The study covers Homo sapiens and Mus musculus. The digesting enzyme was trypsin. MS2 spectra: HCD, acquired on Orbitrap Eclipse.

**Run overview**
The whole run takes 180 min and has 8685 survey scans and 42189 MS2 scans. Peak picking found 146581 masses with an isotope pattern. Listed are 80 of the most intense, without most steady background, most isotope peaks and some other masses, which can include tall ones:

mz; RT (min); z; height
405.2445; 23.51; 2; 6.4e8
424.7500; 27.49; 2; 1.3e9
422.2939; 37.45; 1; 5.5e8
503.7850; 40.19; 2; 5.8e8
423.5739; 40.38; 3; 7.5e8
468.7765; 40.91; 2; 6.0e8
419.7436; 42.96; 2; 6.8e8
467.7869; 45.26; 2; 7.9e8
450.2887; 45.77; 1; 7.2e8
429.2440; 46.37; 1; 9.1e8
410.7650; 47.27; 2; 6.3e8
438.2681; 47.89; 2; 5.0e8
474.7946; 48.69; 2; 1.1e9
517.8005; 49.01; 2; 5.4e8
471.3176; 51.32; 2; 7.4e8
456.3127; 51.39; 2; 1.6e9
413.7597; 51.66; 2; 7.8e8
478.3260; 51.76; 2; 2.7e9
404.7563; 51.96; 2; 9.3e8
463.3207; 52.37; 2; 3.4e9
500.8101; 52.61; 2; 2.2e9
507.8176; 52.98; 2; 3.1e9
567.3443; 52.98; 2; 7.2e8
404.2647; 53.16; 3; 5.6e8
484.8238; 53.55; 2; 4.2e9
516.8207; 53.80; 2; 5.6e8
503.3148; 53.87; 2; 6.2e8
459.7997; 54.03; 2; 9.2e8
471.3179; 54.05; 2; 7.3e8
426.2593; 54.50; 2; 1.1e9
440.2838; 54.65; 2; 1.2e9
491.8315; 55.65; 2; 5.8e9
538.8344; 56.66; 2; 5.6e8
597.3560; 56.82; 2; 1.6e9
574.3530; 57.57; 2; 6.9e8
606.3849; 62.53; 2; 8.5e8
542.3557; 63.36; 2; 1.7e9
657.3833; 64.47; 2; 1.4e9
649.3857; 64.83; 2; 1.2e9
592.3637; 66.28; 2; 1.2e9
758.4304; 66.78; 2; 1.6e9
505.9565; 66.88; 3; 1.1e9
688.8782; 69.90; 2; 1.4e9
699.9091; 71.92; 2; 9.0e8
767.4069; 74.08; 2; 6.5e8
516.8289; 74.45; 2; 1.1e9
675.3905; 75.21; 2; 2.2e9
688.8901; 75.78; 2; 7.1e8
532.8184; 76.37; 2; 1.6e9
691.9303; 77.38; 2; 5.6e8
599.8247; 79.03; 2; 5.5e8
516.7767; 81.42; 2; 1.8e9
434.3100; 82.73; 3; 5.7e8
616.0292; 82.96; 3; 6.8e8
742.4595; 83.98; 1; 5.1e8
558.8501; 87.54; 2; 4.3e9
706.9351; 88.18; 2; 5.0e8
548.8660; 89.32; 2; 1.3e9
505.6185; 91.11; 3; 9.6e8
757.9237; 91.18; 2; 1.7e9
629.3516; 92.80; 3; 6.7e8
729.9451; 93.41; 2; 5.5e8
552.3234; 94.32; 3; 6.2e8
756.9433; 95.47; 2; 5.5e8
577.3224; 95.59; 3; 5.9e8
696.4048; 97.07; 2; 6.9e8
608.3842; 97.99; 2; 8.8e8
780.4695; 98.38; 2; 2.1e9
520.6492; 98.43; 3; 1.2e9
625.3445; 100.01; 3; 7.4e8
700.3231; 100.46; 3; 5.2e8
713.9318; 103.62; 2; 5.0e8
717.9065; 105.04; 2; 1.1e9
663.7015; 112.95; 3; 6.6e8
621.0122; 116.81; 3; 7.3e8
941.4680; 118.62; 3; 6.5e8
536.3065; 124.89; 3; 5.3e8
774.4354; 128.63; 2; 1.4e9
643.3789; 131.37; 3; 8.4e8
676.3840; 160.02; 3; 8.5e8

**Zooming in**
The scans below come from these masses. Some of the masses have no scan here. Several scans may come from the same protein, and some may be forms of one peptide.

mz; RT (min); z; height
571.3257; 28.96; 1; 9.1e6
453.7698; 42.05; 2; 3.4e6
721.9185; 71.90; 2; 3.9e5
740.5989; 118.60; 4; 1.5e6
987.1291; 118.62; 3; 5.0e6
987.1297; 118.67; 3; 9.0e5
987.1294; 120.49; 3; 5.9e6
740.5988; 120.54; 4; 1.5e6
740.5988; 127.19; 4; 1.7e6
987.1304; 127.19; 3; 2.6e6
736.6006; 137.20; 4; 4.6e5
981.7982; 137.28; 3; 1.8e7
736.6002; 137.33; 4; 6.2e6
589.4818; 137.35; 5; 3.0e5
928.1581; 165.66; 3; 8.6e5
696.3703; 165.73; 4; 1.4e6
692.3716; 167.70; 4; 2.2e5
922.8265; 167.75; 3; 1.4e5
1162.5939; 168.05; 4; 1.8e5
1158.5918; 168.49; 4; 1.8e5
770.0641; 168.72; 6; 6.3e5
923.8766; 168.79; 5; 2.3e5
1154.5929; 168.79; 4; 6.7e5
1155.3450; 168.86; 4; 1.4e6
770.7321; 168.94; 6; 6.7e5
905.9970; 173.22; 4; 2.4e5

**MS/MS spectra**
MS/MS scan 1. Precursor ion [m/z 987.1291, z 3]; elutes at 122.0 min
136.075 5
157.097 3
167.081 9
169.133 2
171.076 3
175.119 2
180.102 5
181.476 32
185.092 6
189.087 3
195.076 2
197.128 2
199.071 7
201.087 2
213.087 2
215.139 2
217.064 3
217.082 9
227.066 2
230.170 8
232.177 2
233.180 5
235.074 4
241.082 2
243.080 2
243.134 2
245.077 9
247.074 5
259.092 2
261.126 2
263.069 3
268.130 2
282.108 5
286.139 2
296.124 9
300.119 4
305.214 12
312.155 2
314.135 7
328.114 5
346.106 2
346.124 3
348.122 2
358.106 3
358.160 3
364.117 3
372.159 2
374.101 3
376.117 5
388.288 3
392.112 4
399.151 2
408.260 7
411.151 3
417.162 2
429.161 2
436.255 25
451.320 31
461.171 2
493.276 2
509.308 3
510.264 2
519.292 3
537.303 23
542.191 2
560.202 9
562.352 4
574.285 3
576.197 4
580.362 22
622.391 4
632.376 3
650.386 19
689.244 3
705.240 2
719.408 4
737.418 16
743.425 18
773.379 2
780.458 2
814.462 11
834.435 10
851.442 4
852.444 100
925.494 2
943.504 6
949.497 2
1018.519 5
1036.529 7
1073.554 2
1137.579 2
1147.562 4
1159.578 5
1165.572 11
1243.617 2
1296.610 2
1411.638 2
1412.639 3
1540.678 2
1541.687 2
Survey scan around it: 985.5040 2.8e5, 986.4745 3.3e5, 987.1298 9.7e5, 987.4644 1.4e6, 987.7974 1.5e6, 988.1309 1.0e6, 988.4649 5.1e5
Plausible peptides:
- (+304.21)-MTLSDPSEMDELM(+15.99)SEEAYEK(+304.21) [near certain, 99%]
Marked peaks: 852.444 -> b(5), 451.320 -> y(1), 436.255 -> b(1), 537.303 -> b(2), 580.362 -> y(2), 650.386 -> b(3), 743.425 -> y(3), 737.418 -> b(4), 305.214 -> tag ion, 814.462 -> y(4), 1165.572 -> b(8), 834.435 -> b(5)-H2O, 217.082 -> int(SE), 560.202 -> int(PSEMD), 296.124 -> int(PSE-H2O), 245.077 -> int(DE), 167.081 -> int(PS-H2O), 1036.529 -> b(7), 314.135 -> int(PSE), 408.260 -> a(1), 199.071 -> int(SE-H2O), 185.092 -> int(PS), 943.504 -> y(5), 136.075 -> imm. Y, 247.074 -> int(MD), 1159.578 -> y(7), 376.117 -> int(EMD), 282.108 -> int(SDP-H2O), 1018.519 -> b(7)-H2O, 328.114 -> int(SEE-H2O), 719.408 -> b(4)-H2O, 1147.562 -> b(8)-H2O, 300.119 -> int(SDP), 622.391 -> a(3), 235.074 -> int(M(+15.99)S), 562.352 -> y(2)-H2O, 519.292 -> b(2)-H2O, 632.376 -> b(3)-H2O, 189.087 -> int(SE-CO), 358.160 -> int(DEL), 1412.639 -> b(10) M+1, 217.064 -> int(M(+15.99)S-H2O), 346.124 -> int(SEE), 358.106 -> int(EMD-H2O), 364.117 -> int(M(+15.99)SE), 157.097 -> int(PS-CO), 689.244 -> int(PSEMDE), 509.308 -> a(2), 1296.610 -> b(9), 259.092 -> int(EE), 1137.579 -> a(8), 261.126 -> int(LM(+15.99)), 925.494 -> y(5)-H2O, 346.106 -> int(M(+15.99)SE-H2O), 1541.687 -> b(11) M+1, 241.082 -> int(EE-H2O), 1411.638 -> b(10), 348.122 -> int(SEM), 417.162 -> int(SEEA), 201.087 -> int(EA), 213.087 -> int(DP), 243.134 -> int(EL), 1540.678 -> b(11), 429.161 -> int(DPSE), 215.139 -> int(TL), 197.128 -> int(TL-H2O), 227.066 -> int(DE-H2O), 949.497 -> b(6)

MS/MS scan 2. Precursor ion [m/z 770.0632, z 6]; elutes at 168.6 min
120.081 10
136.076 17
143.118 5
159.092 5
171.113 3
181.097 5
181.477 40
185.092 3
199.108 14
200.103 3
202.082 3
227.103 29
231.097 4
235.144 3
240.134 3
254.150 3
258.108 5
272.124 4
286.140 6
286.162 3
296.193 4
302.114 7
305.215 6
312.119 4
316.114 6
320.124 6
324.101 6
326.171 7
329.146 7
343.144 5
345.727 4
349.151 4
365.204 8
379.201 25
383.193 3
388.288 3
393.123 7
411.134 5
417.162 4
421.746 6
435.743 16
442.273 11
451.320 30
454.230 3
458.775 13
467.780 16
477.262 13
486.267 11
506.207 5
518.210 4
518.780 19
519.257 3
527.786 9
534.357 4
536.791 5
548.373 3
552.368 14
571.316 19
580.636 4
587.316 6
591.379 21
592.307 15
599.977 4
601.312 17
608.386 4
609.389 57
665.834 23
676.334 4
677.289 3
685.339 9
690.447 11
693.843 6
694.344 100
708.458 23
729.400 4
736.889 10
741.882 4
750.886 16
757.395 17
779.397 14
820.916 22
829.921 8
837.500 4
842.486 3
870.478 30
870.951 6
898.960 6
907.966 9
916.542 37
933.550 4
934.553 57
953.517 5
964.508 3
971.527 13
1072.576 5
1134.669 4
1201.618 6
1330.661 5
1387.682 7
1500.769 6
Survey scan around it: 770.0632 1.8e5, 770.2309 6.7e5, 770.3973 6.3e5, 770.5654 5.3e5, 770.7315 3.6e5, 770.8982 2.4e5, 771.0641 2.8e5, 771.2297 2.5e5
Plausible peptides:
- (+304.21)-HEWITTEEGIGTVGISNFAQEALGDVVYC(+57.02)SLPEVGTK(+304.21) [near certain, 99%]
Marked peaks: 694.344 -> b(9)++, 609.389 -> y(3), 934.553 -> y(6), 916.542 -> y(6)-H2O, 451.320 -> y(1), 870.478 -> b(4), 227.103 -> int(PE), 379.201 -> b(3)++, 665.834 -> b(8)++, 708.458 -> y(4), 820.916 -> b(12)-H2O++, 591.379 -> y(3)-H2O, 571.316 -> b(2), 757.395 -> b(3), 601.312 -> b(7)++, 136.076 -> imm. Y, 435.743 -> b(4)++, 750.886 -> b(10)++, 467.780 -> y(6)++, 592.307 -> b(7)-H2O++, 199.108 -> int(PE-CO), 552.368 -> y(2), 779.397 -> b(11)++, 458.775 -> y(6)-H2O++, 971.527 -> b(5), 477.262 -> b(5)-H2O++, 442.273 -> b(1), 486.267 -> b(5)++, 690.447 -> y(4)-H2O, 120.081 -> imm. F, 685.339 -> b(9)-H2O++, 527.786 -> b(6)-H2O++, 907.966 -> b(14)++, 829.921 -> b(12)++, 1387.682 -> b(9), 329.146 -> int(AQE), 326.171 -> int(PEV), 393.123 -> int(YC(+57.02)S-H2O), 898.960 -> b(14)-H2O++, 324.101 -> int(YC(+57.02)), 316.114 -> int(EEG), 286.140 -> int(LGD), 1201.618 -> b(7), 305.215 -> tag ion, 1500.769 -> b(10), 159.092 -> imm. W, 411.134 -> int(YC(+57.02)S), 258.108 -> int(QE), 1330.661 -> b(8), 143.118 -> int(GI-CO), 536.791 -> b(6)++, 1072.576 -> b(6), 953.517 -> b(5)-H2O, 837.500 -> y(5), 741.882 -> b(10)-H2O++, 231.097 -> int(TE), 534.357 -> y(2)-H2O, 349.151 -> int(SNF), 296.193 -> y(3)-H2O++, 417.162 -> int(TEEG), 729.400 -> a(3), 272.124 -> int(GDV), 1134.669 -> y(8), 345.727 -> y(4)-H2O++, 964.508 -> b(15)++, 200.103 -> int(AQ), 842.486 -> a(4), 286.162 -> b(2)++, 202.082 -> int(SN), 171.113 -> int(GI), 383.193 -> int(PEVG)

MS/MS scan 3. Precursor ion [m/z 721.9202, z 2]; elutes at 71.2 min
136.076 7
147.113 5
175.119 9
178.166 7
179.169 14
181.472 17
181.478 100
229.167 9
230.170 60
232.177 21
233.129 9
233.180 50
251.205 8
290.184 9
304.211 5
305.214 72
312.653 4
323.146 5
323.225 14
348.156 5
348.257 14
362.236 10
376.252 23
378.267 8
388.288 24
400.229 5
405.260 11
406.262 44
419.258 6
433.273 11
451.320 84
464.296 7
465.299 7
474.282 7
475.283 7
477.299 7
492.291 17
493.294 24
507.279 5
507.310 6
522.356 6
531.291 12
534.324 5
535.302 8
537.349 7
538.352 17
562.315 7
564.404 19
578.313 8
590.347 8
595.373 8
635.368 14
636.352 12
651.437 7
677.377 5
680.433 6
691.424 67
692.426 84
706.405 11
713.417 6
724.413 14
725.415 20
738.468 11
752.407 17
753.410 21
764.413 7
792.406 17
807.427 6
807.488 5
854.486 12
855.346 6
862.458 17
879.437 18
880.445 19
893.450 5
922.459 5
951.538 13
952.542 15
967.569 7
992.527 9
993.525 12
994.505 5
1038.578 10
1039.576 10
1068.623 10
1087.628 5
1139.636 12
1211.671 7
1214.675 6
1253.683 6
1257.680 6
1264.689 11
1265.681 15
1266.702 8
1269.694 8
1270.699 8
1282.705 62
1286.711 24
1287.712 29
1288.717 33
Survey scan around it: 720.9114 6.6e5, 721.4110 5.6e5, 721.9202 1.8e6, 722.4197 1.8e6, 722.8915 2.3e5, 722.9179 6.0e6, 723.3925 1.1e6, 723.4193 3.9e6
Plausible peptides:
- (+304.21)-TTEQDLK(+304.21) [toss-up, 55%]
- (+304.21)-TTEENIK(+304.21) [long shot, 10%]
Different peptides fit this precursor.
Marked peaks (best match): 451.320 -> y(1), 305.214 -> tag ion, 406.262 -> b(1), 564.404 -> y(2), 880.445 -> b(5) M+1, 879.437 -> b(5), 636.352 -> b(3), 992.527 -> b(6), 378.267 -> a(1), 764.413 -> b(4), 507.310 -> b(2), 807.488 -> y(4)
Likely also present: (+304.21)-TSPYPGSK(+304.21) (2+, m/z 722.92): 493.294 -> b(2), 538.352 -> y(2), 590.347 -> b(3), 595.373 -> y(3), 692.426 -> y(4), 753.410 -> b(4), 952.542 -> y(6), 1039.576 -> y(7)

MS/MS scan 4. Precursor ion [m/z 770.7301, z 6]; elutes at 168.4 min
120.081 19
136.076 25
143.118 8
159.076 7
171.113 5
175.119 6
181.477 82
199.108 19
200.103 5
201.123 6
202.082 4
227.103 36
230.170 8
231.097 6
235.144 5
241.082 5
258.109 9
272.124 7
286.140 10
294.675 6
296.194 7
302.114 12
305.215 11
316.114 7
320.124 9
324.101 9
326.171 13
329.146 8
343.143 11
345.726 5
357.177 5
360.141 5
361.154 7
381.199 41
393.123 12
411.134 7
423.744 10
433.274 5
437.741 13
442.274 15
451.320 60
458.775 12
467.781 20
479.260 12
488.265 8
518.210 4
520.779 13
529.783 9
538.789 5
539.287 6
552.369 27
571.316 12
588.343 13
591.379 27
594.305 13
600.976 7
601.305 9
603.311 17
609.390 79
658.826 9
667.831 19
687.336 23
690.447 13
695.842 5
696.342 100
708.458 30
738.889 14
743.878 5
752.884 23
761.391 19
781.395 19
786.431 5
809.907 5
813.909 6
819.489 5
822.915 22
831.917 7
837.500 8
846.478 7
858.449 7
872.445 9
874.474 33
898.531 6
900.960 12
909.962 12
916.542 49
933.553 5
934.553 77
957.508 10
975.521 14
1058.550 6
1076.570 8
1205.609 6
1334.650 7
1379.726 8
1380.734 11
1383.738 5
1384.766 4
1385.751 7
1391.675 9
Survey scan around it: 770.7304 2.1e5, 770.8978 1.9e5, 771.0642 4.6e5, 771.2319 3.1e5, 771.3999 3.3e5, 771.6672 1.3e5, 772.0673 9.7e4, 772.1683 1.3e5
Against scan 2, this peptide measures about 4.00 Da heavier. Shared peaks include that scan's b(2), y(1), y(2), y(3), y(4), y(5), y(6) and y(6)++. Moved by the same mass, divided by the ion's charge: that scan's b(3) to 761.391, b(3)++ to 381.199, b(4) to 874.474, b(4)++ to 437.741, b(5) to 975.521.
Plausible peptides:
- (+304.21)-HEW(+3.99)ITTEEGIGTVGISNFAQEALGDVVYC(+57.02)SLPEVGTK(+304.21) [very likely, 90%]
Marked peaks: 696.342 -> b(9)++, 609.390 -> y(3), 934.553 -> y(6), 451.320 -> y(1), 916.542 -> y(6)-H2O, 381.199 -> b(3)++, 227.103 -> int(PE), 874.474 -> b(4), 708.458 -> y(4), 552.369 -> y(2), 591.379 -> y(3)-H2O, 136.076 -> imm. Y, 752.884 -> b(10)++, 687.336 -> b(9)-H2O++, 822.915 -> b(12)-H2O++, 467.781 -> y(6)++, 120.081 -> imm. F, 199.108 -> int(PE-CO), 667.831 -> b(8)++, 761.391 -> b(3), 781.395 -> b(11)++, 603.311 -> b(7)++, 442.274 -> b(1), 975.521 -> b(5), 690.447 -> y(4)-H2O, 594.305 -> b(7)-H2O++, 437.741 -> b(4)++, 326.171 -> int(PEV), 900.960 -> b(14)-H2O++, 458.775 -> y(6)-H2O++, 302.114 -> int(EW(+3.99)-H2O), 909.962 -> b(14)++, 571.316 -> b(2), 479.260 -> b(5)-H2O++, 393.123 -> int(YC(+57.02)S-H2O), 305.215 -> tag ion, 343.143 -> int(C(+57.02)SL-H2O), 286.140 -> int(LGD), 957.508 -> b(5)-H2O, 872.445 -> b(13)-H2O++, 324.101 -> int(YC(+57.02)), 529.783 -> b(6)-H2O++, 320.124 -> int(EW(+3.99)), 1391.675 -> b(9), 258.109 -> int(QE), 658.826 -> b(8)-H2O++, 1076.570 -> b(6), 837.500 -> y(5), 143.118 -> int(GI-CO), 329.146 -> int(AQE), 488.265 -> b(5)++, 316.114 -> int(EEG), 296.194 -> y(3)-H2O++, 1334.650 -> b(8), 411.134 -> int(YC(+57.02)S), 159.076 -> int(GT), 831.917 -> b(12)++, 272.124 -> int(GDV), 361.154 -> int(C(+57.02)SL), 846.478 -> a(4), 1058.550 -> b(6)-H2O, 201.123 -> int(TV), 231.097 -> int(TE), 1205.609 -> b(7), 539.287 -> b(6)++ M+1, 538.789 -> b(6)++, 200.103 -> int(AQ), 357.177 -> int(EGIG), 360.141 -> int(TEE), 171.113 -> int(GI), 743.878 -> b(10)-H2O++, 345.726 -> y(4)-H2O++, 819.489 -> y(5)-H2O, 202.082 -> int(SN)

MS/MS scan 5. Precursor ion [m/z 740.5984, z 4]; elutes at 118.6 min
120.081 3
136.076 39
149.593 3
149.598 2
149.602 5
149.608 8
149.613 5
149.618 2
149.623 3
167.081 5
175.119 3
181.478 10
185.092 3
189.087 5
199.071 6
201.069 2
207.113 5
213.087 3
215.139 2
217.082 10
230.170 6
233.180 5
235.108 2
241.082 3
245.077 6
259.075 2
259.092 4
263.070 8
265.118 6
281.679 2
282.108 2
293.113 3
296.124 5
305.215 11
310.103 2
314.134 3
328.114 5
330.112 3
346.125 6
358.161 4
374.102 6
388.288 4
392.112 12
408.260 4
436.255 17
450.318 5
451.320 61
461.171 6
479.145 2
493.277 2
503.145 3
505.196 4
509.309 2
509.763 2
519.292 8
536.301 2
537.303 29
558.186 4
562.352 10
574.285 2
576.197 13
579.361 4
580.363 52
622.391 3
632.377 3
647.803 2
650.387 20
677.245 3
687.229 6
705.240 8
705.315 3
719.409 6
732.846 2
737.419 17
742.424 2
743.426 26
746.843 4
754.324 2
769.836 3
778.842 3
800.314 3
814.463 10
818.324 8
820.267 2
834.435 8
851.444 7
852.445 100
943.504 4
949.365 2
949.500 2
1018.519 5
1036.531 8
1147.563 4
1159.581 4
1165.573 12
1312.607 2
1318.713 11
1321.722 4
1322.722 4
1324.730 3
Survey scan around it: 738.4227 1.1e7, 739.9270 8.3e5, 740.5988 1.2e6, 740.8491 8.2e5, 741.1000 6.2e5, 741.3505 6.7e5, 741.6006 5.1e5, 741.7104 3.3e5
Same neutral mass as scan 1, at another charge, but 3 min earlier. A modification may sit on another residue here, which would move the fragments between the two sites. Shared peaks include that scan's b(7), b(8), y(1), y(2), y(3), y(4), y(5) and y(7).
Plausible peptides:
- (+304.21)-MTLSDPSEM(+15.99)DELMSEEAYEK(+304.21) [very likely, 90%]
- (+304.21)-MTLSDPSEMDELM(+15.99)SEEAYEK(+304.21) [long shot, 10%]
The peaks do not settle the modification site.
Marked peaks (best match): 852.445 -> b(5), 451.320 -> y(1), 580.363 -> y(2), 136.076 -> imm. Y, 537.303 -> b(2), 743.426 -> y(3), 650.387 -> b(3), 436.255 -> b(1), 737.419 -> b(4), 576.197 -> int(PSEM(+15.99)D), 1165.573 -> b(8), 392.112 -> int(EM(+15.99)D), 305.215 -> tag ion, 562.352 -> y(2)-H2O, 217.082 -> int(SE), 814.463 -> y(4), 705.240 -> int(PSEM(+15.99)DE), 834.435 -> b(5)-H2O, 263.070 -> int(M(+15.99)D), 1036.531 -> b(7), 519.292 -> b(2)-H2O, 199.071 -> int(SE-H2O), 346.125 -> int(SEE), 245.077 -> int(DE), 719.409 -> b(4)-H2O, 374.102 -> int(EM(+15.99)D-H2O), 461.171 -> int(PSEM(+15.99)), 265.118 -> int(YE-CO), 207.113 -> int(AY-CO), 189.087 -> int(SE-CO), 328.114 -> int(SEE-H2O), 296.124 -> int(PSE-H2O), 1018.519 -> b(7)-H2O, 167.081 -> int(PS-H2O), 358.161 -> int(DEL), 943.504 -> y(5), 1147.563 -> b(8)-H2O, 408.260 -> a(1), 259.092 -> int(EE), 1159.581 -> y(7), 505.196 -> int(M(+15.99)DEL), 622.391 -> a(3), 241.082 -> int(EE-H2O), 293.113 -> int(YE), 185.092 -> int(PS), 632.377 -> b(3)-H2O, 314.134 -> int(PSE), 213.087 -> int(DP), 281.679 -> y(2)-H2O++, 215.139 -> int(TL), 949.500 -> b(6), 1312.607 -> b(9), 235.108 -> int(AY), 509.309 -> a(2), 479.145 -> int(SEM(+15.99)D)

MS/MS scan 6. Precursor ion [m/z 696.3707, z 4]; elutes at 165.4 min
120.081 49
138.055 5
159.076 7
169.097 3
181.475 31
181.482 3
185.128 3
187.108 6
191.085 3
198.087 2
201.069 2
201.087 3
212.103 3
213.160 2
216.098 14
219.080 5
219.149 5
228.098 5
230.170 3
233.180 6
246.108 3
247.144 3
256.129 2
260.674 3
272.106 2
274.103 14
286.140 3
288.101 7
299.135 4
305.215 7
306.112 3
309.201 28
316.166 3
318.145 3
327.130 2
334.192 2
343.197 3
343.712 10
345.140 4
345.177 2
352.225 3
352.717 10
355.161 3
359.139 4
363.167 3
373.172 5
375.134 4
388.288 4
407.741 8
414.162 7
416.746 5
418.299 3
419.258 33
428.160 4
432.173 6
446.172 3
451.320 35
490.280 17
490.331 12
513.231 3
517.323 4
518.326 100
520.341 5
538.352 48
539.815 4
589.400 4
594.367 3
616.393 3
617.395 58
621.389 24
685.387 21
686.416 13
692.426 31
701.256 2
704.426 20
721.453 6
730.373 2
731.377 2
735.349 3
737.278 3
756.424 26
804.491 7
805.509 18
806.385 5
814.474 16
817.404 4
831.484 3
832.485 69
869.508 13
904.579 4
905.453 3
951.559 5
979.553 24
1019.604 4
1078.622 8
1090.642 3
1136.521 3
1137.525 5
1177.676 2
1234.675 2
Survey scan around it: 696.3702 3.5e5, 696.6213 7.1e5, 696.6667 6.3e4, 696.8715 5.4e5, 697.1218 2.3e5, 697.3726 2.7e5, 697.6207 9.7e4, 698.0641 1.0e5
Plausible peptides:
- (+304.21)-NVVSQFVSSMSASADVLAM(+15.99)SK(+304.21) [near certain, 99%]
Marked peaks: 518.326 -> b(2), 832.485 -> b(5), 617.395 -> b(3), 120.081 -> imm. F, 538.352 -> y(2), 451.320 -> y(1), 419.258 -> b(1), 692.426 -> y(4)-CH4SO, 756.424 -> y(4), 979.553 -> b(6), 621.389 -> y(3)-CH4SO, 685.387 -> y(3), 704.426 -> b(4), 805.509 -> y(5)-CH4SO, 814.474 -> b(5)-H2O, 216.098 -> int(SQ), 274.103 -> int(SAD), 686.416 -> b(4)-H2O, 869.508 -> y(5), 490.331 -> a(2), 1078.622 -> b(7), 804.491 -> a(5), 159.076 -> int(SA), 305.215 -> tag ion, 288.101 -> int(SSM-H2O), 187.108 -> int(VS), 219.080 -> int(SM), 520.341 -> y(2)-H2O, 951.559 -> y(6)-NH3, 228.098 -> int(SAS-H2O), 373.172 -> int(SADV), 219.149 -> int(FV-CO), 345.140 -> int(ASAD), 1019.604 -> y(7)-CH4SO, 904.579 -> y(6)-CH4SO, 589.400 -> a(3), 185.128 -> int(LA), 169.097 -> int(VS-H2O), 363.167 -> int(SQF), 306.112 -> int(SSM), 343.197 -> y(3)++, 247.144 -> int(FV), 286.140 -> int(ADV), 260.674 -> y(2)-H2O++, 1090.642 -> y(8)-CH4SO, 191.085 -> int(SM-CO), 246.108 -> int(SAS), 334.192 -> y(3)-H2O++, 198.087 -> int(SQ-H2O), 1177.676 -> y(9)-CH4SO, 201.069 -> int(SM-H2O), 213.160 -> int(VL), 1234.675 -> b(9)-H2O

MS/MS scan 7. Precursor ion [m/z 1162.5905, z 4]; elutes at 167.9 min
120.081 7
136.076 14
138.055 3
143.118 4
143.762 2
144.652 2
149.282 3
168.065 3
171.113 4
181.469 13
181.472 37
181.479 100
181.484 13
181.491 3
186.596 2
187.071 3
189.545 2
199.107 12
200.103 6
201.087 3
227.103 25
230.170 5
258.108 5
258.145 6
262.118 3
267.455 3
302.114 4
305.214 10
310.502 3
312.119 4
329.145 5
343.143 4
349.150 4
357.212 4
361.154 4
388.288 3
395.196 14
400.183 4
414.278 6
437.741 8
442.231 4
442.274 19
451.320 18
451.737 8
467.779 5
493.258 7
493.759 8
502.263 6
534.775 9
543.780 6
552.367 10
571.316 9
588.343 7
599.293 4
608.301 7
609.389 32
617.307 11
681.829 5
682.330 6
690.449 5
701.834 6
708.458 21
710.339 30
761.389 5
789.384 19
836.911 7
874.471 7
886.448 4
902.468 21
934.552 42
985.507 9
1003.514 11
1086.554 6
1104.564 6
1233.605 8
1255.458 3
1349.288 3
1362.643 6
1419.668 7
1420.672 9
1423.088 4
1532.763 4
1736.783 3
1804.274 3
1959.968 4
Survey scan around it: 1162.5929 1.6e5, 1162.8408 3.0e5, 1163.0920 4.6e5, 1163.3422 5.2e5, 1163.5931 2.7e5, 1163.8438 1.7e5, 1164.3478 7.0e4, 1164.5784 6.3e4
Plausible peptides:
- (+304.21)-HEW(+31.99)ITTEEGIGTVGISNFAQEALGDVVYC(+57.02)SLPEVGTK(+304.21) [toss-up, 40%]
Marked peaks: 934.552 -> y(6), 609.389 -> y(3), 710.339 -> b(9)++, 227.103 -> int(PE), 708.458 -> y(4), 902.468 -> b(4), 442.274 -> b(1), 789.384 -> b(3), 451.320 -> y(1), 395.196 -> b(3)++, 136.076 -> imm. Y, 199.107 -> int(PE-CO), 1003.514 -> b(5), 617.307 -> b(7)++, 552.367 -> y(2), 305.214 -> tag ion, 1420.672 -> b(9) M+1, 571.316 -> b(2), 985.507 -> b(5)-H2O, 493.759 -> b(5)-H2O++ M+1, 1233.605 -> b(7), 451.737 -> b(4)++, 1419.668 -> b(9), 608.301 -> b(7)-H2O++, 836.911 -> b(12)-H2O++, 493.258 -> b(5)-H2O++, 120.081 -> imm. F, 874.471 -> a(4), 543.780 -> b(6)-H2O++, 258.145 -> int(GTV), 1086.554 -> b(6)-H2O, 502.263 -> b(5)++, 414.278 -> a(1), 682.330 -> b(8)++ M+1, 1362.643 -> b(8), 1104.564 -> b(6), 200.103 -> int(AQ), 329.145 -> int(AQE), 681.829 -> b(8)++, 761.389 -> a(3), 467.779 -> y(6)++, 258.108 -> int(QE), 690.449 -> y(4)-H2O, 361.154 -> int(C(+57.02)SL), 1532.763 -> b(10), 357.212 -> int(VGIS), 442.231 -> int(QEAL), 343.143 -> int(C(+57.02)SL-H2O), 349.150 -> int(SNF), 400.183 -> int(AQEA), 143.118 -> int(GI-CO), 886.448 -> b(13)-H2O++, 171.113 -> int(GI), 262.118 -> int(NF), 201.087 -> int(EA), 187.071 -> int(EG)

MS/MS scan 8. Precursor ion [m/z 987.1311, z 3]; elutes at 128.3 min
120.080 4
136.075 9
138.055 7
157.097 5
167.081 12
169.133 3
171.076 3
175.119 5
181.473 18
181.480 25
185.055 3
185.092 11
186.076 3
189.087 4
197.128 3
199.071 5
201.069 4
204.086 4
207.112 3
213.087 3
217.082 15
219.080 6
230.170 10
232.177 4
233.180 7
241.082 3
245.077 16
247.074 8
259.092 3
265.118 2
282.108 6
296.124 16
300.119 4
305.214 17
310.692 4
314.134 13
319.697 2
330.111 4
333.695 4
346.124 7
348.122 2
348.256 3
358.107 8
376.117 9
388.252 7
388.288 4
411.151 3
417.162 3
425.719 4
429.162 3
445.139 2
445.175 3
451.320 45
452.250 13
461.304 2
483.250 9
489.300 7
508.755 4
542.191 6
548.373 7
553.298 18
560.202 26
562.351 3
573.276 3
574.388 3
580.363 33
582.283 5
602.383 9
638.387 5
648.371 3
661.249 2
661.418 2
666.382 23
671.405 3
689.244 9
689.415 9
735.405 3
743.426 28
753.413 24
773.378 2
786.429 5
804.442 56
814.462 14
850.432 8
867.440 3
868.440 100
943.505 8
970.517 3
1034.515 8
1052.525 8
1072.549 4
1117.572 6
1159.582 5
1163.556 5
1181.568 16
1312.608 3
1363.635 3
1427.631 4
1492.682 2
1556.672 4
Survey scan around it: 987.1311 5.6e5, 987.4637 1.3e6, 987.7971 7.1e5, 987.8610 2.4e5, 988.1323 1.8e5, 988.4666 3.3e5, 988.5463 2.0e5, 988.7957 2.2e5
Same precursor as scan 1, but 6 min later. A modification may sit on another residue here, which would move the fragments between the two sites. Shared peaks include that scan's y(1), y(2), y(3), y(4), y(5) and y(7).
Plausible peptides:
- (+304.21)-M(+15.99)TLSDPSEMDELMSEEAYEK(+304.21) [near certain, 99%]
Marked peaks: 868.440 -> b(5), 804.442 -> b(5)-CH4SO, 451.320 -> y(1), 580.363 -> y(2), 743.426 -> y(3), 560.202 -> int(PSEMD), 753.413 -> b(4), 666.382 -> b(3), 553.298 -> b(2), 305.214 -> tag ion, 1181.568 -> b(8), 296.124 -> int(PSE-H2O), 245.077 -> int(DE), 217.082 -> int(SE), 814.462 -> y(4), 452.250 -> b(1), 314.134 -> int(PSE), 167.081 -> int(PS-H2O), 185.092 -> int(PS), 376.117 -> int(EMD), 136.075 -> imm. Y, 689.244 -> int(PSEMDE), 602.383 -> b(3)-CH4SO, 689.415 -> b(4)-CH4SO, 1034.515 -> b(7)-H2O, 943.505 -> y(5), 850.432 -> b(5)-H2O, 358.107 -> int(EMD-H2O), 247.074 -> int(MD), 1052.525 -> b(7), 489.300 -> b(2)-CH4SO, 346.124 -> int(SEE), 219.080 -> int(MS), 282.108 -> int(SDP-H2O), 1117.572 -> b(8)-CH4SO, 638.387 -> a(3), 199.071 -> int(SE-H2O), 1159.582 -> y(7), 1163.556 -> b(8)-H2O, 157.097 -> int(PS-CO), 189.087 -> int(SE-CO), 1427.631 -> b(10), 1072.549 -> y(6), 330.111 -> int(SEM-H2O), 201.069 -> int(MS-H2O), 1556.672 -> b(11), 300.119 -> int(SDP), 417.162 -> int(SEEA), 429.162 -> int(DPSE), 735.405 -> b(4)-H2O, 562.351 -> y(2)-H2O, 445.175 -> int(PSEM), 1312.608 -> b(9), 648.371 -> b(3)-H2O, 259.092 -> int(EE), 241.082 -> int(EE-H2O), 1363.635 -> b(10)-CH4SO, 213.087 -> int(DP), 1492.682 -> b(11)-CH4SO, 348.122 -> int(SEM)

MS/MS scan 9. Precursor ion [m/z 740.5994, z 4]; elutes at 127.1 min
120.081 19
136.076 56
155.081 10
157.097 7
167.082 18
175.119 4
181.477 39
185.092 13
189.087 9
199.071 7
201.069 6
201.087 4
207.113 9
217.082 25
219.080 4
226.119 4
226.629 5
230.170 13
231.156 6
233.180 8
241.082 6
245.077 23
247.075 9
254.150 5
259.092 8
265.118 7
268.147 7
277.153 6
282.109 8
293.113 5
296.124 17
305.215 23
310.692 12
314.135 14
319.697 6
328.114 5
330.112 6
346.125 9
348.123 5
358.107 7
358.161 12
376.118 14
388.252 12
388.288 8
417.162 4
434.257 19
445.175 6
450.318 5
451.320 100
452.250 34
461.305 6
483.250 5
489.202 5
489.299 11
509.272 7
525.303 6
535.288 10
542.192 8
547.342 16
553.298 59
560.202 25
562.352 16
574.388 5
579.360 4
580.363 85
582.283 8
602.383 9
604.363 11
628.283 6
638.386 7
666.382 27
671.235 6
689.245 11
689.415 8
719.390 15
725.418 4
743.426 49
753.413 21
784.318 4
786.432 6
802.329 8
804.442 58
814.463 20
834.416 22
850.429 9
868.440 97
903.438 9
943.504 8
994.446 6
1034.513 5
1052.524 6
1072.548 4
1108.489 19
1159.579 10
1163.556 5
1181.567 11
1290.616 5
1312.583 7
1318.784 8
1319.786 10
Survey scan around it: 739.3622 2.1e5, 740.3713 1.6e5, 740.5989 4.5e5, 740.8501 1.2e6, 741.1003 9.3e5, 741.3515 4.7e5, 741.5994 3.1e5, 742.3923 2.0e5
Same neutral mass as scan 8, in a different charge state. The peaks in common include scan 8's b(8), y(1), y(2), y(3), y(4), y(5), y(6) and y(7).
Plausible peptides:
- (+304.21)-M(+15.99)TLSDPSEMDELMSEEAYEK(+304.21) [near certain, 99%]
Marked peaks: 451.320 -> y(1), 868.440 -> b(5), 580.363 -> y(2), 553.298 -> b(2), 804.442 -> b(5)-CH4SO, 136.076 -> imm. Y, 743.426 -> y(3), 452.250 -> b(1), 666.382 -> b(3), 560.202 -> int(PSEMD), 217.082 -> int(SE), 305.215 -> tag ion, 245.077 -> int(DE), 753.413 -> b(4), 814.463 -> y(4), 167.082 -> int(PS-H2O), 296.124 -> int(PSE-H2O), 562.352 -> y(2)-H2O, 314.135 -> int(PSE), 376.118 -> int(EMD), 185.092 -> int(PS), 358.161 -> int(DEL), 489.299 -> b(2)-CH4SO, 689.245 -> int(PSEMDE), 1181.567 -> b(8), 1159.579 -> y(7), 535.288 -> b(2)-H2O, 346.125 -> int(SEE), 189.087 -> int(SE-CO), 850.429 -> b(5)-H2O, 247.075 -> int(MD), 602.383 -> b(3)-CH4SO, 943.504 -> y(5), 259.092 -> int(EE), 689.415 -> b(4)-CH4SO, 638.386 -> a(3), 199.071 -> int(SE-H2O), 157.097 -> int(PS-CO), 265.118 -> int(YE-CO), 358.107 -> int(EMD-H2O), 241.082 -> int(EE-H2O), 445.175 -> int(PSEM), 525.303 -> a(2), 201.069 -> int(MS-H2O), 330.112 -> int(SEM-H2O), 1052.524 -> b(7), 293.113 -> int(YE), 1290.616 -> y(8), 489.202 -> int(MDEL), 348.123 -> int(SEM), 1034.513 -> b(7)-H2O, 328.114 -> int(SEE-H2O), 1163.556 -> b(8)-H2O, 1072.548 -> y(6), 219.080 -> int(MS), 725.418 -> y(3)-H2O, 201.087 -> int(EA), 417.162 -> int(SEEA)

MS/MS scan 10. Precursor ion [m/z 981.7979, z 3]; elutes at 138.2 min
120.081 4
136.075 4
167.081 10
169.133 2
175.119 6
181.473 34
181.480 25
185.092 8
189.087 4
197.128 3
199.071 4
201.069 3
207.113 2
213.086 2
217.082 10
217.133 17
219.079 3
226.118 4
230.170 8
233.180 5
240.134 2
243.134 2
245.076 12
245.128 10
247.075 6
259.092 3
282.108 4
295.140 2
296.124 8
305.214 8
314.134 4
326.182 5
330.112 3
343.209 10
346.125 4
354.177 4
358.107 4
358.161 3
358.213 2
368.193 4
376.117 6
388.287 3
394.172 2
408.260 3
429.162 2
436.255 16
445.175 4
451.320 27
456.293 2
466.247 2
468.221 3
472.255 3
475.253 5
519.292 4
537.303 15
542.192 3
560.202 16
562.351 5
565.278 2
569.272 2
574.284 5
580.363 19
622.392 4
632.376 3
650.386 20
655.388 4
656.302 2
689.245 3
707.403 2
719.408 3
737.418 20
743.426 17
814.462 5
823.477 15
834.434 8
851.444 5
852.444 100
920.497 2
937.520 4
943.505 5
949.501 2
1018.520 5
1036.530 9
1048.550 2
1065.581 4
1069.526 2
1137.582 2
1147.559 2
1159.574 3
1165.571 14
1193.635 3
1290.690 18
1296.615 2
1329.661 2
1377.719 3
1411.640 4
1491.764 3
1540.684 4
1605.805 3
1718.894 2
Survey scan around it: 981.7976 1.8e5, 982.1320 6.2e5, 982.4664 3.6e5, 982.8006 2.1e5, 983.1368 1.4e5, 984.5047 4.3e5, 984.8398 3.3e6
Compared with scan 5, this peptide measures about 15.99 Da lighter. The peaks in common include that scan's b(7), b(8), y(1), y(2), y(3), y(4), y(5) and y(7). Moved by the same mass: that scan's b(9) to 1296.615.
Plausible peptides:
- (+304.21)-MTLSDPSEMDELMSEEAYEK(+304.21) [near certain, 99%]
Marked peaks: 852.444 -> b(5), 451.320 -> y(1), 737.418 -> b(4), 650.386 -> b(3), 580.363 -> y(2), 743.426 -> y(3), 436.255 -> b(1), 560.202 -> int(PSEMD), 537.303 -> b(2), 1165.571 -> b(8), 245.076 -> int(DE), 167.081 -> int(PS-H2O), 217.082 -> int(SE), 1036.530 -> b(7), 296.124 -> int(PSE-H2O), 185.092 -> int(PS), 834.434 -> b(5)-H2O, 305.214 -> tag ion, 376.117 -> int(EMD), 247.075 -> int(MD), 814.462 -> y(4), 1018.520 -> b(7)-H2O, 562.351 -> y(2)-H2O, 943.505 -> y(5), 358.107 -> int(EMD-H2O), 519.292 -> b(2)-H2O, 189.087 -> int(SE-CO), 1540.684 -> b(11), 199.071 -> int(SE-H2O), 445.175 -> int(PSEM), 314.134 -> int(PSE), 622.392 -> a(3), 136.075 -> imm. Y, 1411.640 -> b(10), 346.125 -> int(SEE), 219.079 -> int(MS), 689.245 -> int(PSEMDE), 1159.574 -> y(7), 408.260 -> a(1), 201.069 -> int(MS-H2O), 472.255 -> y(5)++, 358.161 -> int(DEL), 719.408 -> b(4)-H2O, 259.092 -> int(EE), 632.376 -> b(3)-H2O, 1147.559 -> b(8)-H2O, 429.162 -> int(DPSE), 949.501 -> b(6), 1137.582 -> a(8), 1296.615 -> b(9), 243.134 -> int(EL), 213.086 -> int(DP)

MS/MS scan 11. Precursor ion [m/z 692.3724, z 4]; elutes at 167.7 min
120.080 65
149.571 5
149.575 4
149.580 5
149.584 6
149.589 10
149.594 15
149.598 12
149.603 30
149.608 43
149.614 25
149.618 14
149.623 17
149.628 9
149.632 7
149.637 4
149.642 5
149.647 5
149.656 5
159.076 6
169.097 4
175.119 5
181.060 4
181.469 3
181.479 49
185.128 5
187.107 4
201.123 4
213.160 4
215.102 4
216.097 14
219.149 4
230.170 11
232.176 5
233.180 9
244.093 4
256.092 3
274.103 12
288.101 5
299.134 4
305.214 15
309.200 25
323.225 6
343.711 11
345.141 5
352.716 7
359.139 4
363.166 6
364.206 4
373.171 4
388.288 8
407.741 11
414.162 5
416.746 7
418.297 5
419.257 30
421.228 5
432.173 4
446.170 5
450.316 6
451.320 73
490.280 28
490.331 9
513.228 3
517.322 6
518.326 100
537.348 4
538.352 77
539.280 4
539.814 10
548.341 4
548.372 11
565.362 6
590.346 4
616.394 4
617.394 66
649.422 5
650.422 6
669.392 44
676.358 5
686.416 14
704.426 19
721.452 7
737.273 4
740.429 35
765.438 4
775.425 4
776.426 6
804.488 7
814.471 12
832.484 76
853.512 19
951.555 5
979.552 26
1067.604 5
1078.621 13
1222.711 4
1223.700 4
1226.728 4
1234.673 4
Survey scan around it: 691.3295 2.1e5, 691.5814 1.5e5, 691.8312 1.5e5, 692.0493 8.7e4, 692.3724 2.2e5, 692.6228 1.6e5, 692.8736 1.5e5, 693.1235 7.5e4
Against scan 6, this peptide measures about 15.99 Da lighter. The peaks in common include that scan's b(2), b(3), b(4), b(5), b(6), b(7), y(1) and y(2). Shifted by that mass: scan 6's y(3) to 669.392, y(4) to 740.429, y(5) to 853.512.
Plausible peptides:
- (+304.21)-NVVSQFVSSMSASADVLAMSK(+304.21) [near certain, 99%]
Marked peaks: 518.326 -> b(2), 538.352 -> y(2), 832.484 -> b(5), 451.320 -> y(1), 617.394 -> b(3), 120.080 -> imm. F, 669.392 -> y(3), 740.429 -> y(4), 419.257 -> b(1), 979.552 -> b(6), 704.426 -> b(4), 853.512 -> y(5), 305.214 -> tag ion, 216.097 -> int(SQ), 686.416 -> b(4)-H2O, 1078.621 -> b(7), 814.471 -> b(5)-H2O, 274.103 -> int(SAD), 490.331 -> a(2), 804.488 -> a(5), 159.076 -> int(SA), 363.166 -> int(SQF), 345.141 -> int(ASAD), 951.555 -> a(6), 185.128 -> int(LA), 1067.604 -> y(7), 169.097 -> int(VS-H2O), 187.107 -> int(VS), 215.102 -> int(DV), 213.160 -> int(VL), 373.171 -> int(SADV), 1234.673 -> b(9)-H2O, 256.092 -> int(SAD-H2O)

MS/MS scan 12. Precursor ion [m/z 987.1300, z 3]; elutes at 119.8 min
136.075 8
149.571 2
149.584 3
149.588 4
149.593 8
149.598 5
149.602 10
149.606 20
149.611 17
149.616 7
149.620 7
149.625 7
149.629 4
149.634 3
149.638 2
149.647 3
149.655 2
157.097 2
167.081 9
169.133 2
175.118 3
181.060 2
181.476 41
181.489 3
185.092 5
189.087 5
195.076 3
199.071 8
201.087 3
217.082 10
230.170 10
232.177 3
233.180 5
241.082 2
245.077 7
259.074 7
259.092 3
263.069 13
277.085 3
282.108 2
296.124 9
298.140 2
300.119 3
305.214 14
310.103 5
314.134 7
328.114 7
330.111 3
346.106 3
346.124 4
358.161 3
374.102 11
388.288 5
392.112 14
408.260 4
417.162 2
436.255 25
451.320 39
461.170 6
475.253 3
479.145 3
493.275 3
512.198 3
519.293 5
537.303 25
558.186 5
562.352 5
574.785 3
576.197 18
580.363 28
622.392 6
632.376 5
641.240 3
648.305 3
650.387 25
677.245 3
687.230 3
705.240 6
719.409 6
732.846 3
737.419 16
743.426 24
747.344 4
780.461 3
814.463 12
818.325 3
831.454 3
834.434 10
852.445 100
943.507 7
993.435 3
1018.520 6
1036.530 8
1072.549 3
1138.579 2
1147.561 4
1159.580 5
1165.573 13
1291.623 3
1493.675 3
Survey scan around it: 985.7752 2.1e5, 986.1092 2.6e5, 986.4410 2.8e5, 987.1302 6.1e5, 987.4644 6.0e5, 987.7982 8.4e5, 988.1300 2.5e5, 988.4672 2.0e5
Same neutral mass as scan 9, at another charge, but 7 min earlier. A modification may sit on another residue here, which would move the fragments between the two sites. The peaks in common include scan 9's y(1), y(2), y(3), y(4), y(5), y(6) and y(7).
Plausible peptides:
- (+304.21)-MTLSDPSEMDELM(+15.99)SEEAYEK(+304.21) [likely, 75%]
- (+304.21)-MTLSDPSEM(+15.99)DELMSEEAYEK(+304.21) [long shot, 25%]
The peaks do not settle the modification site.
Marked peaks (best match): 852.445 -> b(5), 451.320 -> y(1), 580.363 -> y(2), 436.255 -> b(1), 537.303 -> b(2), 650.387 -> b(3), 743.426 -> y(3), 737.419 -> b(4), 305.214 -> tag ion, 1165.573 -> b(8), 814.463 -> y(4), 217.082 -> int(SE), 834.434 -> b(5)-H2O, 167.081 -> int(PS-H2O), 296.124 -> int(PSE-H2O), 199.071 -> int(SE-H2O), 136.075 -> imm. Y, 1036.530 -> b(7), 328.114 -> int(SEE-H2O), 245.077 -> int(DE), 943.507 -> y(5), 314.134 -> int(PSE), 1018.520 -> b(7)-H2O, 622.392 -> a(3), 719.409 -> b(4)-H2O, 1159.580 -> y(7), 632.376 -> b(3)-H2O, 519.293 -> b(2)-H2O, 189.087 -> int(SE-CO), 185.092 -> int(PS), 562.352 -> y(2)-H2O, 408.260 -> a(1), 1147.561 -> b(8)-H2O, 346.124 -> int(SEE), 201.087 -> int(EA), 358.161 -> int(DEL), 259.092 -> int(EE), 1072.549 -> y(6), 300.119 -> int(SDP), 241.082 -> int(EE-H2O), 282.108 -> int(SDP-H2O), 417.162 -> int(SEEA), 157.097 -> int(PS-CO)

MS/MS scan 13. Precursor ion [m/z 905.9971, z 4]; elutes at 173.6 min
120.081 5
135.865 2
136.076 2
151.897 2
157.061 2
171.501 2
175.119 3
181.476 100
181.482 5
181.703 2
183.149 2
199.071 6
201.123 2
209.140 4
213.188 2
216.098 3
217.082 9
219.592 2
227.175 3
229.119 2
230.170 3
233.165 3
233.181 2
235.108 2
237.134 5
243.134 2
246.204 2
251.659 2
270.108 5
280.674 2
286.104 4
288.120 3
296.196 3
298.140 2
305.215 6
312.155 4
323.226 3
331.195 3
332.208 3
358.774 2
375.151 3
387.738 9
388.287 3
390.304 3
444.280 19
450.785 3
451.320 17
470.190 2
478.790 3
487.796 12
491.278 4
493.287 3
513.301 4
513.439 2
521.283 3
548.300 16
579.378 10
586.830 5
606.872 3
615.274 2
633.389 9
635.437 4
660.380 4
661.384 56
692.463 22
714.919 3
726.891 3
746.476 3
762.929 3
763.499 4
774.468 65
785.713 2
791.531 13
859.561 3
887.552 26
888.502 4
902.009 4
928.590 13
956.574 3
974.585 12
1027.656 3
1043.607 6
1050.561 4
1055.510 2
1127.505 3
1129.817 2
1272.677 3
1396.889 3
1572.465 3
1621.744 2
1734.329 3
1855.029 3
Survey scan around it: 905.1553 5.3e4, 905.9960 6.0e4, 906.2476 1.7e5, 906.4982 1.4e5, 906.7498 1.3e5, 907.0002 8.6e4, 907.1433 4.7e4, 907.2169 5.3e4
Plausible peptides:
- (+304.21)-GEGILISSEASELLDFIDSQGQVHVIQK(+304.21) [near certain, 99%]
Marked peaks: 774.468 -> b(5), 661.384 -> b(4), 887.552 -> b(6), 692.463 -> y(3), 451.320 -> y(1), 548.300 -> b(3), 928.590 -> y(5), 791.531 -> y(4), 974.585 -> b(7), 579.378 -> y(2), 217.082 -> int(SE), 633.389 -> a(4), 199.071 -> int(SE-H2O), 305.215 -> tag ion, 1043.607 -> b(8)-H2O, 120.081 -> imm. F, 237.134 -> int(VH), 270.108 -> int(SEA-H2O), 491.278 -> b(2), 902.009 -> y(13)++, 209.140 -> int(VH-CO), 1027.656 -> y(6), 227.175 -> int(IL), 956.574 -> b(7)-H2O, 746.476 -> a(5), 375.151 -> int(SSEA), 859.561 -> a(6), 762.929 -> y(11)-H2O++, 288.120 -> int(SEA), 606.872 -> y(8)++, 216.098 -> int(SQ), 201.123 -> int(IS), 229.119 -> int(LD), 243.134 -> int(EL)

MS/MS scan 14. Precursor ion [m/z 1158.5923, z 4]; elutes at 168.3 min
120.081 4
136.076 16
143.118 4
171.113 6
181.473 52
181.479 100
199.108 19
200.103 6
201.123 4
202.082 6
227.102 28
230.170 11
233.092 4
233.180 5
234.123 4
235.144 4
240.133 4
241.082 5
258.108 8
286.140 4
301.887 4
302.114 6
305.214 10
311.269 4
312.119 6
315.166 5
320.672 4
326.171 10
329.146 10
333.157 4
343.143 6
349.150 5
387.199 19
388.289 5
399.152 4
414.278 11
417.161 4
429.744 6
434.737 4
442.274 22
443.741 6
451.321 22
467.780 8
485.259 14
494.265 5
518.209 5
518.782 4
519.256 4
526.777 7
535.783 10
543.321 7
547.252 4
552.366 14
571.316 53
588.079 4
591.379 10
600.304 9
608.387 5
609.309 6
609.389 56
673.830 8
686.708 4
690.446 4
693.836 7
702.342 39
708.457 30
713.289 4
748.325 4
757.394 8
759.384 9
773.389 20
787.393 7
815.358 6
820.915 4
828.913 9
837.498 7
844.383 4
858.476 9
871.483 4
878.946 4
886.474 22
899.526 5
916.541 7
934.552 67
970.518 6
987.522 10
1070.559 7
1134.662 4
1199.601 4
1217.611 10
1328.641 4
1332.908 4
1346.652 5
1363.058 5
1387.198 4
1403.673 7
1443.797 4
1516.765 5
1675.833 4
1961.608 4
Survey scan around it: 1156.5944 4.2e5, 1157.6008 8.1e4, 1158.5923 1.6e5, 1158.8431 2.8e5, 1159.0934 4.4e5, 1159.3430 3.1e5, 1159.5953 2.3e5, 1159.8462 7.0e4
Plausible peptides:
- (+304.21)-HEW(+15.99)ITTEEGIGTVGISNFAQEALGDVVYC(+57.02)SLPEVGTK(+304.21) [toss-up, 40%]
Marked peaks: 934.552 -> y(6), 609.389 -> y(3), 571.316 -> b(2), 702.342 -> b(9)++, 708.457 -> y(4), 227.102 -> int(PE), 451.321 -> y(1), 442.274 -> b(1), 886.474 -> b(4), 773.389 -> b(3), 387.199 -> b(3)++, 199.108 -> int(PE-CO), 136.076 -> imm. Y, 485.259 -> b(5)-H2O++, 552.366 -> y(2), 414.278 -> a(1), 987.522 -> b(5), 305.214 -> tag ion, 1217.611 -> b(7), 329.146 -> int(AQE), 591.379 -> y(3)-H2O, 326.171 -> int(PEV), 535.783 -> b(6)-H2O++, 600.304 -> b(7)-H2O++, 828.913 -> b(12)-H2O++, 858.476 -> a(4), 467.780 -> y(6)++, 673.830 -> b(8)++, 258.108 -> int(QE), 916.541 -> y(6)-H2O, 543.321 -> a(2), 787.393 -> b(11)++, 837.498 -> y(5), 1070.559 -> b(6)-H2O, 1403.673 -> b(9), 609.309 -> b(7)++, 200.103 -> int(AQ), 171.113 -> int(GI), 443.741 -> b(4)++, 202.082 -> int(SN), 315.166 -> int(ISN), 494.265 -> b(5)++, 1516.765 -> b(10), 1346.652 -> b(8), 349.150 -> int(SNF), 286.140 -> int(LGD), 1134.662 -> y(8), 417.161 -> int(TEEG), 1199.601 -> b(7)-H2O, 1328.641 -> b(8)-H2O, 120.081 -> imm. F, 143.118 -> int(GI-CO), 434.737 -> b(4)-H2O++, 201.123 -> int(TV), 333.157 -> int(NFA), 690.446 -> y(4)-H2O

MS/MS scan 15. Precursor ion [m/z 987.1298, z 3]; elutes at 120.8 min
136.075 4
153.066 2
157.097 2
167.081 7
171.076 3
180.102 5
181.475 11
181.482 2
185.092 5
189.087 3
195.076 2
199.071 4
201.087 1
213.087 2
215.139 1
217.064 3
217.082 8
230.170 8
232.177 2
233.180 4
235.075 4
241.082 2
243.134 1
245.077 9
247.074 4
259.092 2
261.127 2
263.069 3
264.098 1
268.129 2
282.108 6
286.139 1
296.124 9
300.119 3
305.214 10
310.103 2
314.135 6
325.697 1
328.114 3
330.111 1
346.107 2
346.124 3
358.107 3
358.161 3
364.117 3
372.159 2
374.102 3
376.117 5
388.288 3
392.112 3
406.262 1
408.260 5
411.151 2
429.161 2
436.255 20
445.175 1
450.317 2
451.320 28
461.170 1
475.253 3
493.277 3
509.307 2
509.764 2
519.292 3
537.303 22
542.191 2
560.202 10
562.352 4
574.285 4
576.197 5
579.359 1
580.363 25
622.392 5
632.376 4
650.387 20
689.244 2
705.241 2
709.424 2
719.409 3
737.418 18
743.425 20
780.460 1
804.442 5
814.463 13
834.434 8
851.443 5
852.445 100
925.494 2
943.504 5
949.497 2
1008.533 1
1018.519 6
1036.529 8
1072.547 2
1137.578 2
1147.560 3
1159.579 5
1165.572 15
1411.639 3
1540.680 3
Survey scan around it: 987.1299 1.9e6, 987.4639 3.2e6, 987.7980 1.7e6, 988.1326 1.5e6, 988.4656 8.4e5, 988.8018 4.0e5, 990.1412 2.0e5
Same neutral mass as scan 9, in a different charge state, but 6 min earlier. A modification may sit on another residue here, which would move the fragments between the two sites. Shared peaks include that scan's y(1), y(2), y(3), y(4), y(5), y(6) and y(7).
Plausible peptides:
- (+304.21)-MTLSDPSEMDELM(+15.99)SEEAYEK(+304.21) [near certain, 98%]
Marked peaks: 852.445 -> b(5), 451.320 -> y(1), 580.363 -> y(2), 537.303 -> b(2), 436.255 -> b(1), 743.425 -> y(3), 650.387 -> b(3), 737.418 -> b(4), 1165.572 -> b(8), 814.463 -> y(4), 305.214 -> tag ion, 560.202 -> int(PSEMD), 245.077 -> int(DE), 296.124 -> int(PSE-H2O), 834.434 -> b(5)-H2O, 1036.529 -> b(7), 217.082 -> int(SE), 167.081 -> int(PS-H2O), 1018.519 -> b(7)-H2O, 314.135 -> int(PSE), 282.108 -> int(SDP-H2O), 943.504 -> y(5), 408.260 -> a(1), 622.392 -> a(3), 185.092 -> int(PS), 1159.579 -> y(7), 376.117 -> int(EMD), 562.352 -> y(2)-H2O, 199.071 -> int(SE-H2O), 235.075 -> int(M(+15.99)S), 247.074 -> int(MD), 136.075 -> imm. Y, 632.376 -> b(3)-H2O, 519.292 -> b(2)-H2O, 328.114 -> int(SEE-H2O), 346.124 -> int(SEE), 189.087 -> int(SE-CO), 1147.560 -> b(8)-H2O, 358.107 -> int(EMD-H2O), 1411.639 -> b(10), 300.119 -> int(SDP), 719.409 -> b(4)-H2O, 358.161 -> int(DEL), 1540.680 -> b(11), 217.064 -> int(M(+15.99)S-H2O), 364.117 -> int(M(+15.99)SE), 1137.578 -> a(8), 709.424 -> a(4), 1072.547 -> y(6), 925.494 -> y(5)-H2O, 949.497 -> b(6), 157.097 -> int(PS-CO), 241.082 -> int(EE-H2O), 261.127 -> int(LM(+15.99)), 509.307 -> a(2), 689.244 -> int(PSEMDE), 259.092 -> int(EE), 429.161 -> int(DPSE), 213.087 -> int(DP), 346.107 -> int(M(+15.99)SE-H2O), 243.134 -> int(EL), 1008.533 -> a(7), 445.175 -> int(PSEM), 215.139 -> int(TL), 201.087 -> int(EA)

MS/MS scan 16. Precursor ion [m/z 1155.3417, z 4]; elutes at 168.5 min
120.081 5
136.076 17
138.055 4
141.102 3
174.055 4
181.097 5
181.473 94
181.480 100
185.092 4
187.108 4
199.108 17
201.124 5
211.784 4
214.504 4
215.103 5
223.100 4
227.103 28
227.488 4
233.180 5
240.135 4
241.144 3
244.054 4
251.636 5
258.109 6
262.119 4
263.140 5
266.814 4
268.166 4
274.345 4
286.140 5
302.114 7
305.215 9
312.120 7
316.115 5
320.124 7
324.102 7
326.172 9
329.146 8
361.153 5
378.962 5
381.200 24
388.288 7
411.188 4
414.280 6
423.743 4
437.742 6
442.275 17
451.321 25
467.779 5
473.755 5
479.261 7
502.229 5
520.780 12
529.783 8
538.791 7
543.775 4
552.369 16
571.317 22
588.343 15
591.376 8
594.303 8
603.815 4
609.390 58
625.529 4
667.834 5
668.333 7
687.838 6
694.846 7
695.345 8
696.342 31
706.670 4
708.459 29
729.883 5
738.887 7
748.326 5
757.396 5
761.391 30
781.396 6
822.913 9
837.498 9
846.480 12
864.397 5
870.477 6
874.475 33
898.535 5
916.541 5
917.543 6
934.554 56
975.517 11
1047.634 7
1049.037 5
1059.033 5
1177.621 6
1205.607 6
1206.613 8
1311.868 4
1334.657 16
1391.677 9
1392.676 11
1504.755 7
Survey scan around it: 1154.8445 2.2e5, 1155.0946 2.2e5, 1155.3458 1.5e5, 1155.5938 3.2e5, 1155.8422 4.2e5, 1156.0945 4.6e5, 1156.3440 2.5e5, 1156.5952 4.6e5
Plausible peptides:
- (+304.21)-HEWITTEEGIGTVGISN(+0.98)FAQEALGDVVYC(+57.02)SLPEVGTK(+304.21) with an M+2 precursor [likely, 65%]
- (+304.21)-HEWITTEEGIGTVGISNFAQ(+0.98)EALGDVVYC(+57.02)SLPEVGTK(+304.21) with an M+2 precursor [long shot, 15%]
- (+304.21)-HEWITTEEGIGTVGISNFAQEALGDVVYC(+57.02)SLPEVGTK(+304.21) with an M+3 precursor [long shot, 10%]
The 1 Da shift has two readings: isotope or deamidation.
Marked peaks (best match): 609.390 -> y(3), 934.554 -> y(6), 708.459 -> y(4), 451.321 -> y(1), 571.317 -> b(2), 136.076 -> imm. Y, 442.275 -> b(1), 552.369 -> y(2), 305.215 -> tag ion, 837.498 -> y(5), 326.172 -> int(PEV), 329.146 -> int(AQE), 591.376 -> y(3)-H2O, 1047.634 -> y(7), 917.543 -> y(6)-H2O M+1, 414.280 -> a(1), 870.477 -> b(4), 120.081 -> imm. F, 757.396 -> b(3), 286.140 -> int(LGD), 467.779 -> y(6)++, 361.153 -> int(C(+57.02)SL), 916.541 -> y(6)-H2O, 316.115 -> int(EEG)

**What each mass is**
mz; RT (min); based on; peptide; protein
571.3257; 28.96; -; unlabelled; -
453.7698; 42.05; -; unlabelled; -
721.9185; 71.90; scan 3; (+304.21)-TTEQDLK(+304.21) (uncertain); Tardbp, if the peptide is right
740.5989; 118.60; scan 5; (+304.21)-MTLSDPSEM(+15.99)DELMSEEAYEK(+304.21) (site uncertain); Gcsh
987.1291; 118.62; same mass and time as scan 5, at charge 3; (+304.21)-MTLSDPSEM(+15.99)DELMSEEAYEK(+304.21) (site uncertain); Gcsh
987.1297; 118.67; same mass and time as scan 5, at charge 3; (+304.21)-MTLSDPSEM(+15.99)DELMSEEAYEK(+304.21) (site uncertain); Gcsh
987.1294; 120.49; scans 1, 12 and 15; (+304.21)-MTLSDPSEMDELM(+15.99)SEEAYEK(+304.21); Gcsh
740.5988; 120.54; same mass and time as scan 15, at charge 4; (+304.21)-MTLSDPSEMDELM(+15.99)SEEAYEK(+304.21); Gcsh
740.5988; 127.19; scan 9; (+304.21)-M(+15.99)TLSDPSEMDELMSEEAYEK(+304.21); Gcsh
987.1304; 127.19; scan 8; (+304.21)-M(+15.99)TLSDPSEMDELMSEEAYEK(+304.21); Gcsh
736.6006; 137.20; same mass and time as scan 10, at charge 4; (+304.21)-MTLSDPSEMDELMSEEAYEK(+304.21); Gcsh
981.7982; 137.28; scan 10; (+304.21)-MTLSDPSEMDELMSEEAYEK(+304.21); Gcsh
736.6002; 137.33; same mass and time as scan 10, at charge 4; (+304.21)-MTLSDPSEMDELMSEEAYEK(+304.21); Gcsh
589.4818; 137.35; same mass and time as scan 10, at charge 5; (+304.21)-MTLSDPSEMDELMSEEAYEK(+304.21); Gcsh
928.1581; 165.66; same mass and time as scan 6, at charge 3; (+304.21)-NVVSQFVSSMSASADVLAM(+15.99)SK(+304.21); Uqcrfs1
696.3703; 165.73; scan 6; (+304.21)-NVVSQFVSSMSASADVLAM(+15.99)SK(+304.21); Uqcrfs1
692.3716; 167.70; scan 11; (+304.21)-NVVSQFVSSMSASADVLAMSK(+304.21); Uqcrfs1
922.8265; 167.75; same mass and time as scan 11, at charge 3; (+304.21)-NVVSQFVSSMSASADVLAMSK(+304.21); Uqcrfs1
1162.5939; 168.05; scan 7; (+304.21)-HEW(+31.99)ITTEEGIGTVGISNFAQEALGDVVYC(+57.02)SLPEVGTK(+304.21) (only a guess); Gcsh, if the peptide is right
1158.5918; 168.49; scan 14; (+304.21)-HEW(+15.99)ITTEEGIGTVGISNFAQEALGDVVYC(+57.02)SLPEVGTK(+304.21) (only a guess); Gcsh, if the peptide is right
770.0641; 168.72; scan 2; (+304.21)-HEWITTEEGIGTVGISNFAQEALGDVVYC(+57.02)SLPEVGTK(+304.21); Gcsh
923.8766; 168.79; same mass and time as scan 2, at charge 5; (+304.21)-HEWITTEEGIGTVGISNFAQEALGDVVYC(+57.02)SLPEVGTK(+304.21); Gcsh
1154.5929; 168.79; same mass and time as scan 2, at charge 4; (+304.21)-HEWITTEEGIGTVGISNFAQEALGDVVYC(+57.02)SLPEVGTK(+304.21); Gcsh
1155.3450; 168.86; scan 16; (+304.21)-HEWITTEEGIGTVGISN(+0.98)FAQEALGDVVYC(+57.02)SLPEVGTK(+304.21) with an M+2 precursor (uncertain); Gcsh
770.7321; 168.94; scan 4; (+304.21)-HEW(+3.99)ITTEEGIGTVGISNFAQEALGDVVYC(+57.02)SLPEVGTK(+304.21); Gcsh
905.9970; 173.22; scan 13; (+304.21)-GEGILISSEASELLDFIDSQGQVHVIQK(+304.21); Ttl

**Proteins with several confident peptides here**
- Scans 1, 2, 4, 5, 8, 9, 10, 12, 15 and 16: 2 peptides of Glycine cleavage system H protein, mitochondrial (Gcsh, Q91WK5). These scans cover residues 54-90 and 144-163 of its 170 residues. Scans 7 and 14 may belong here too.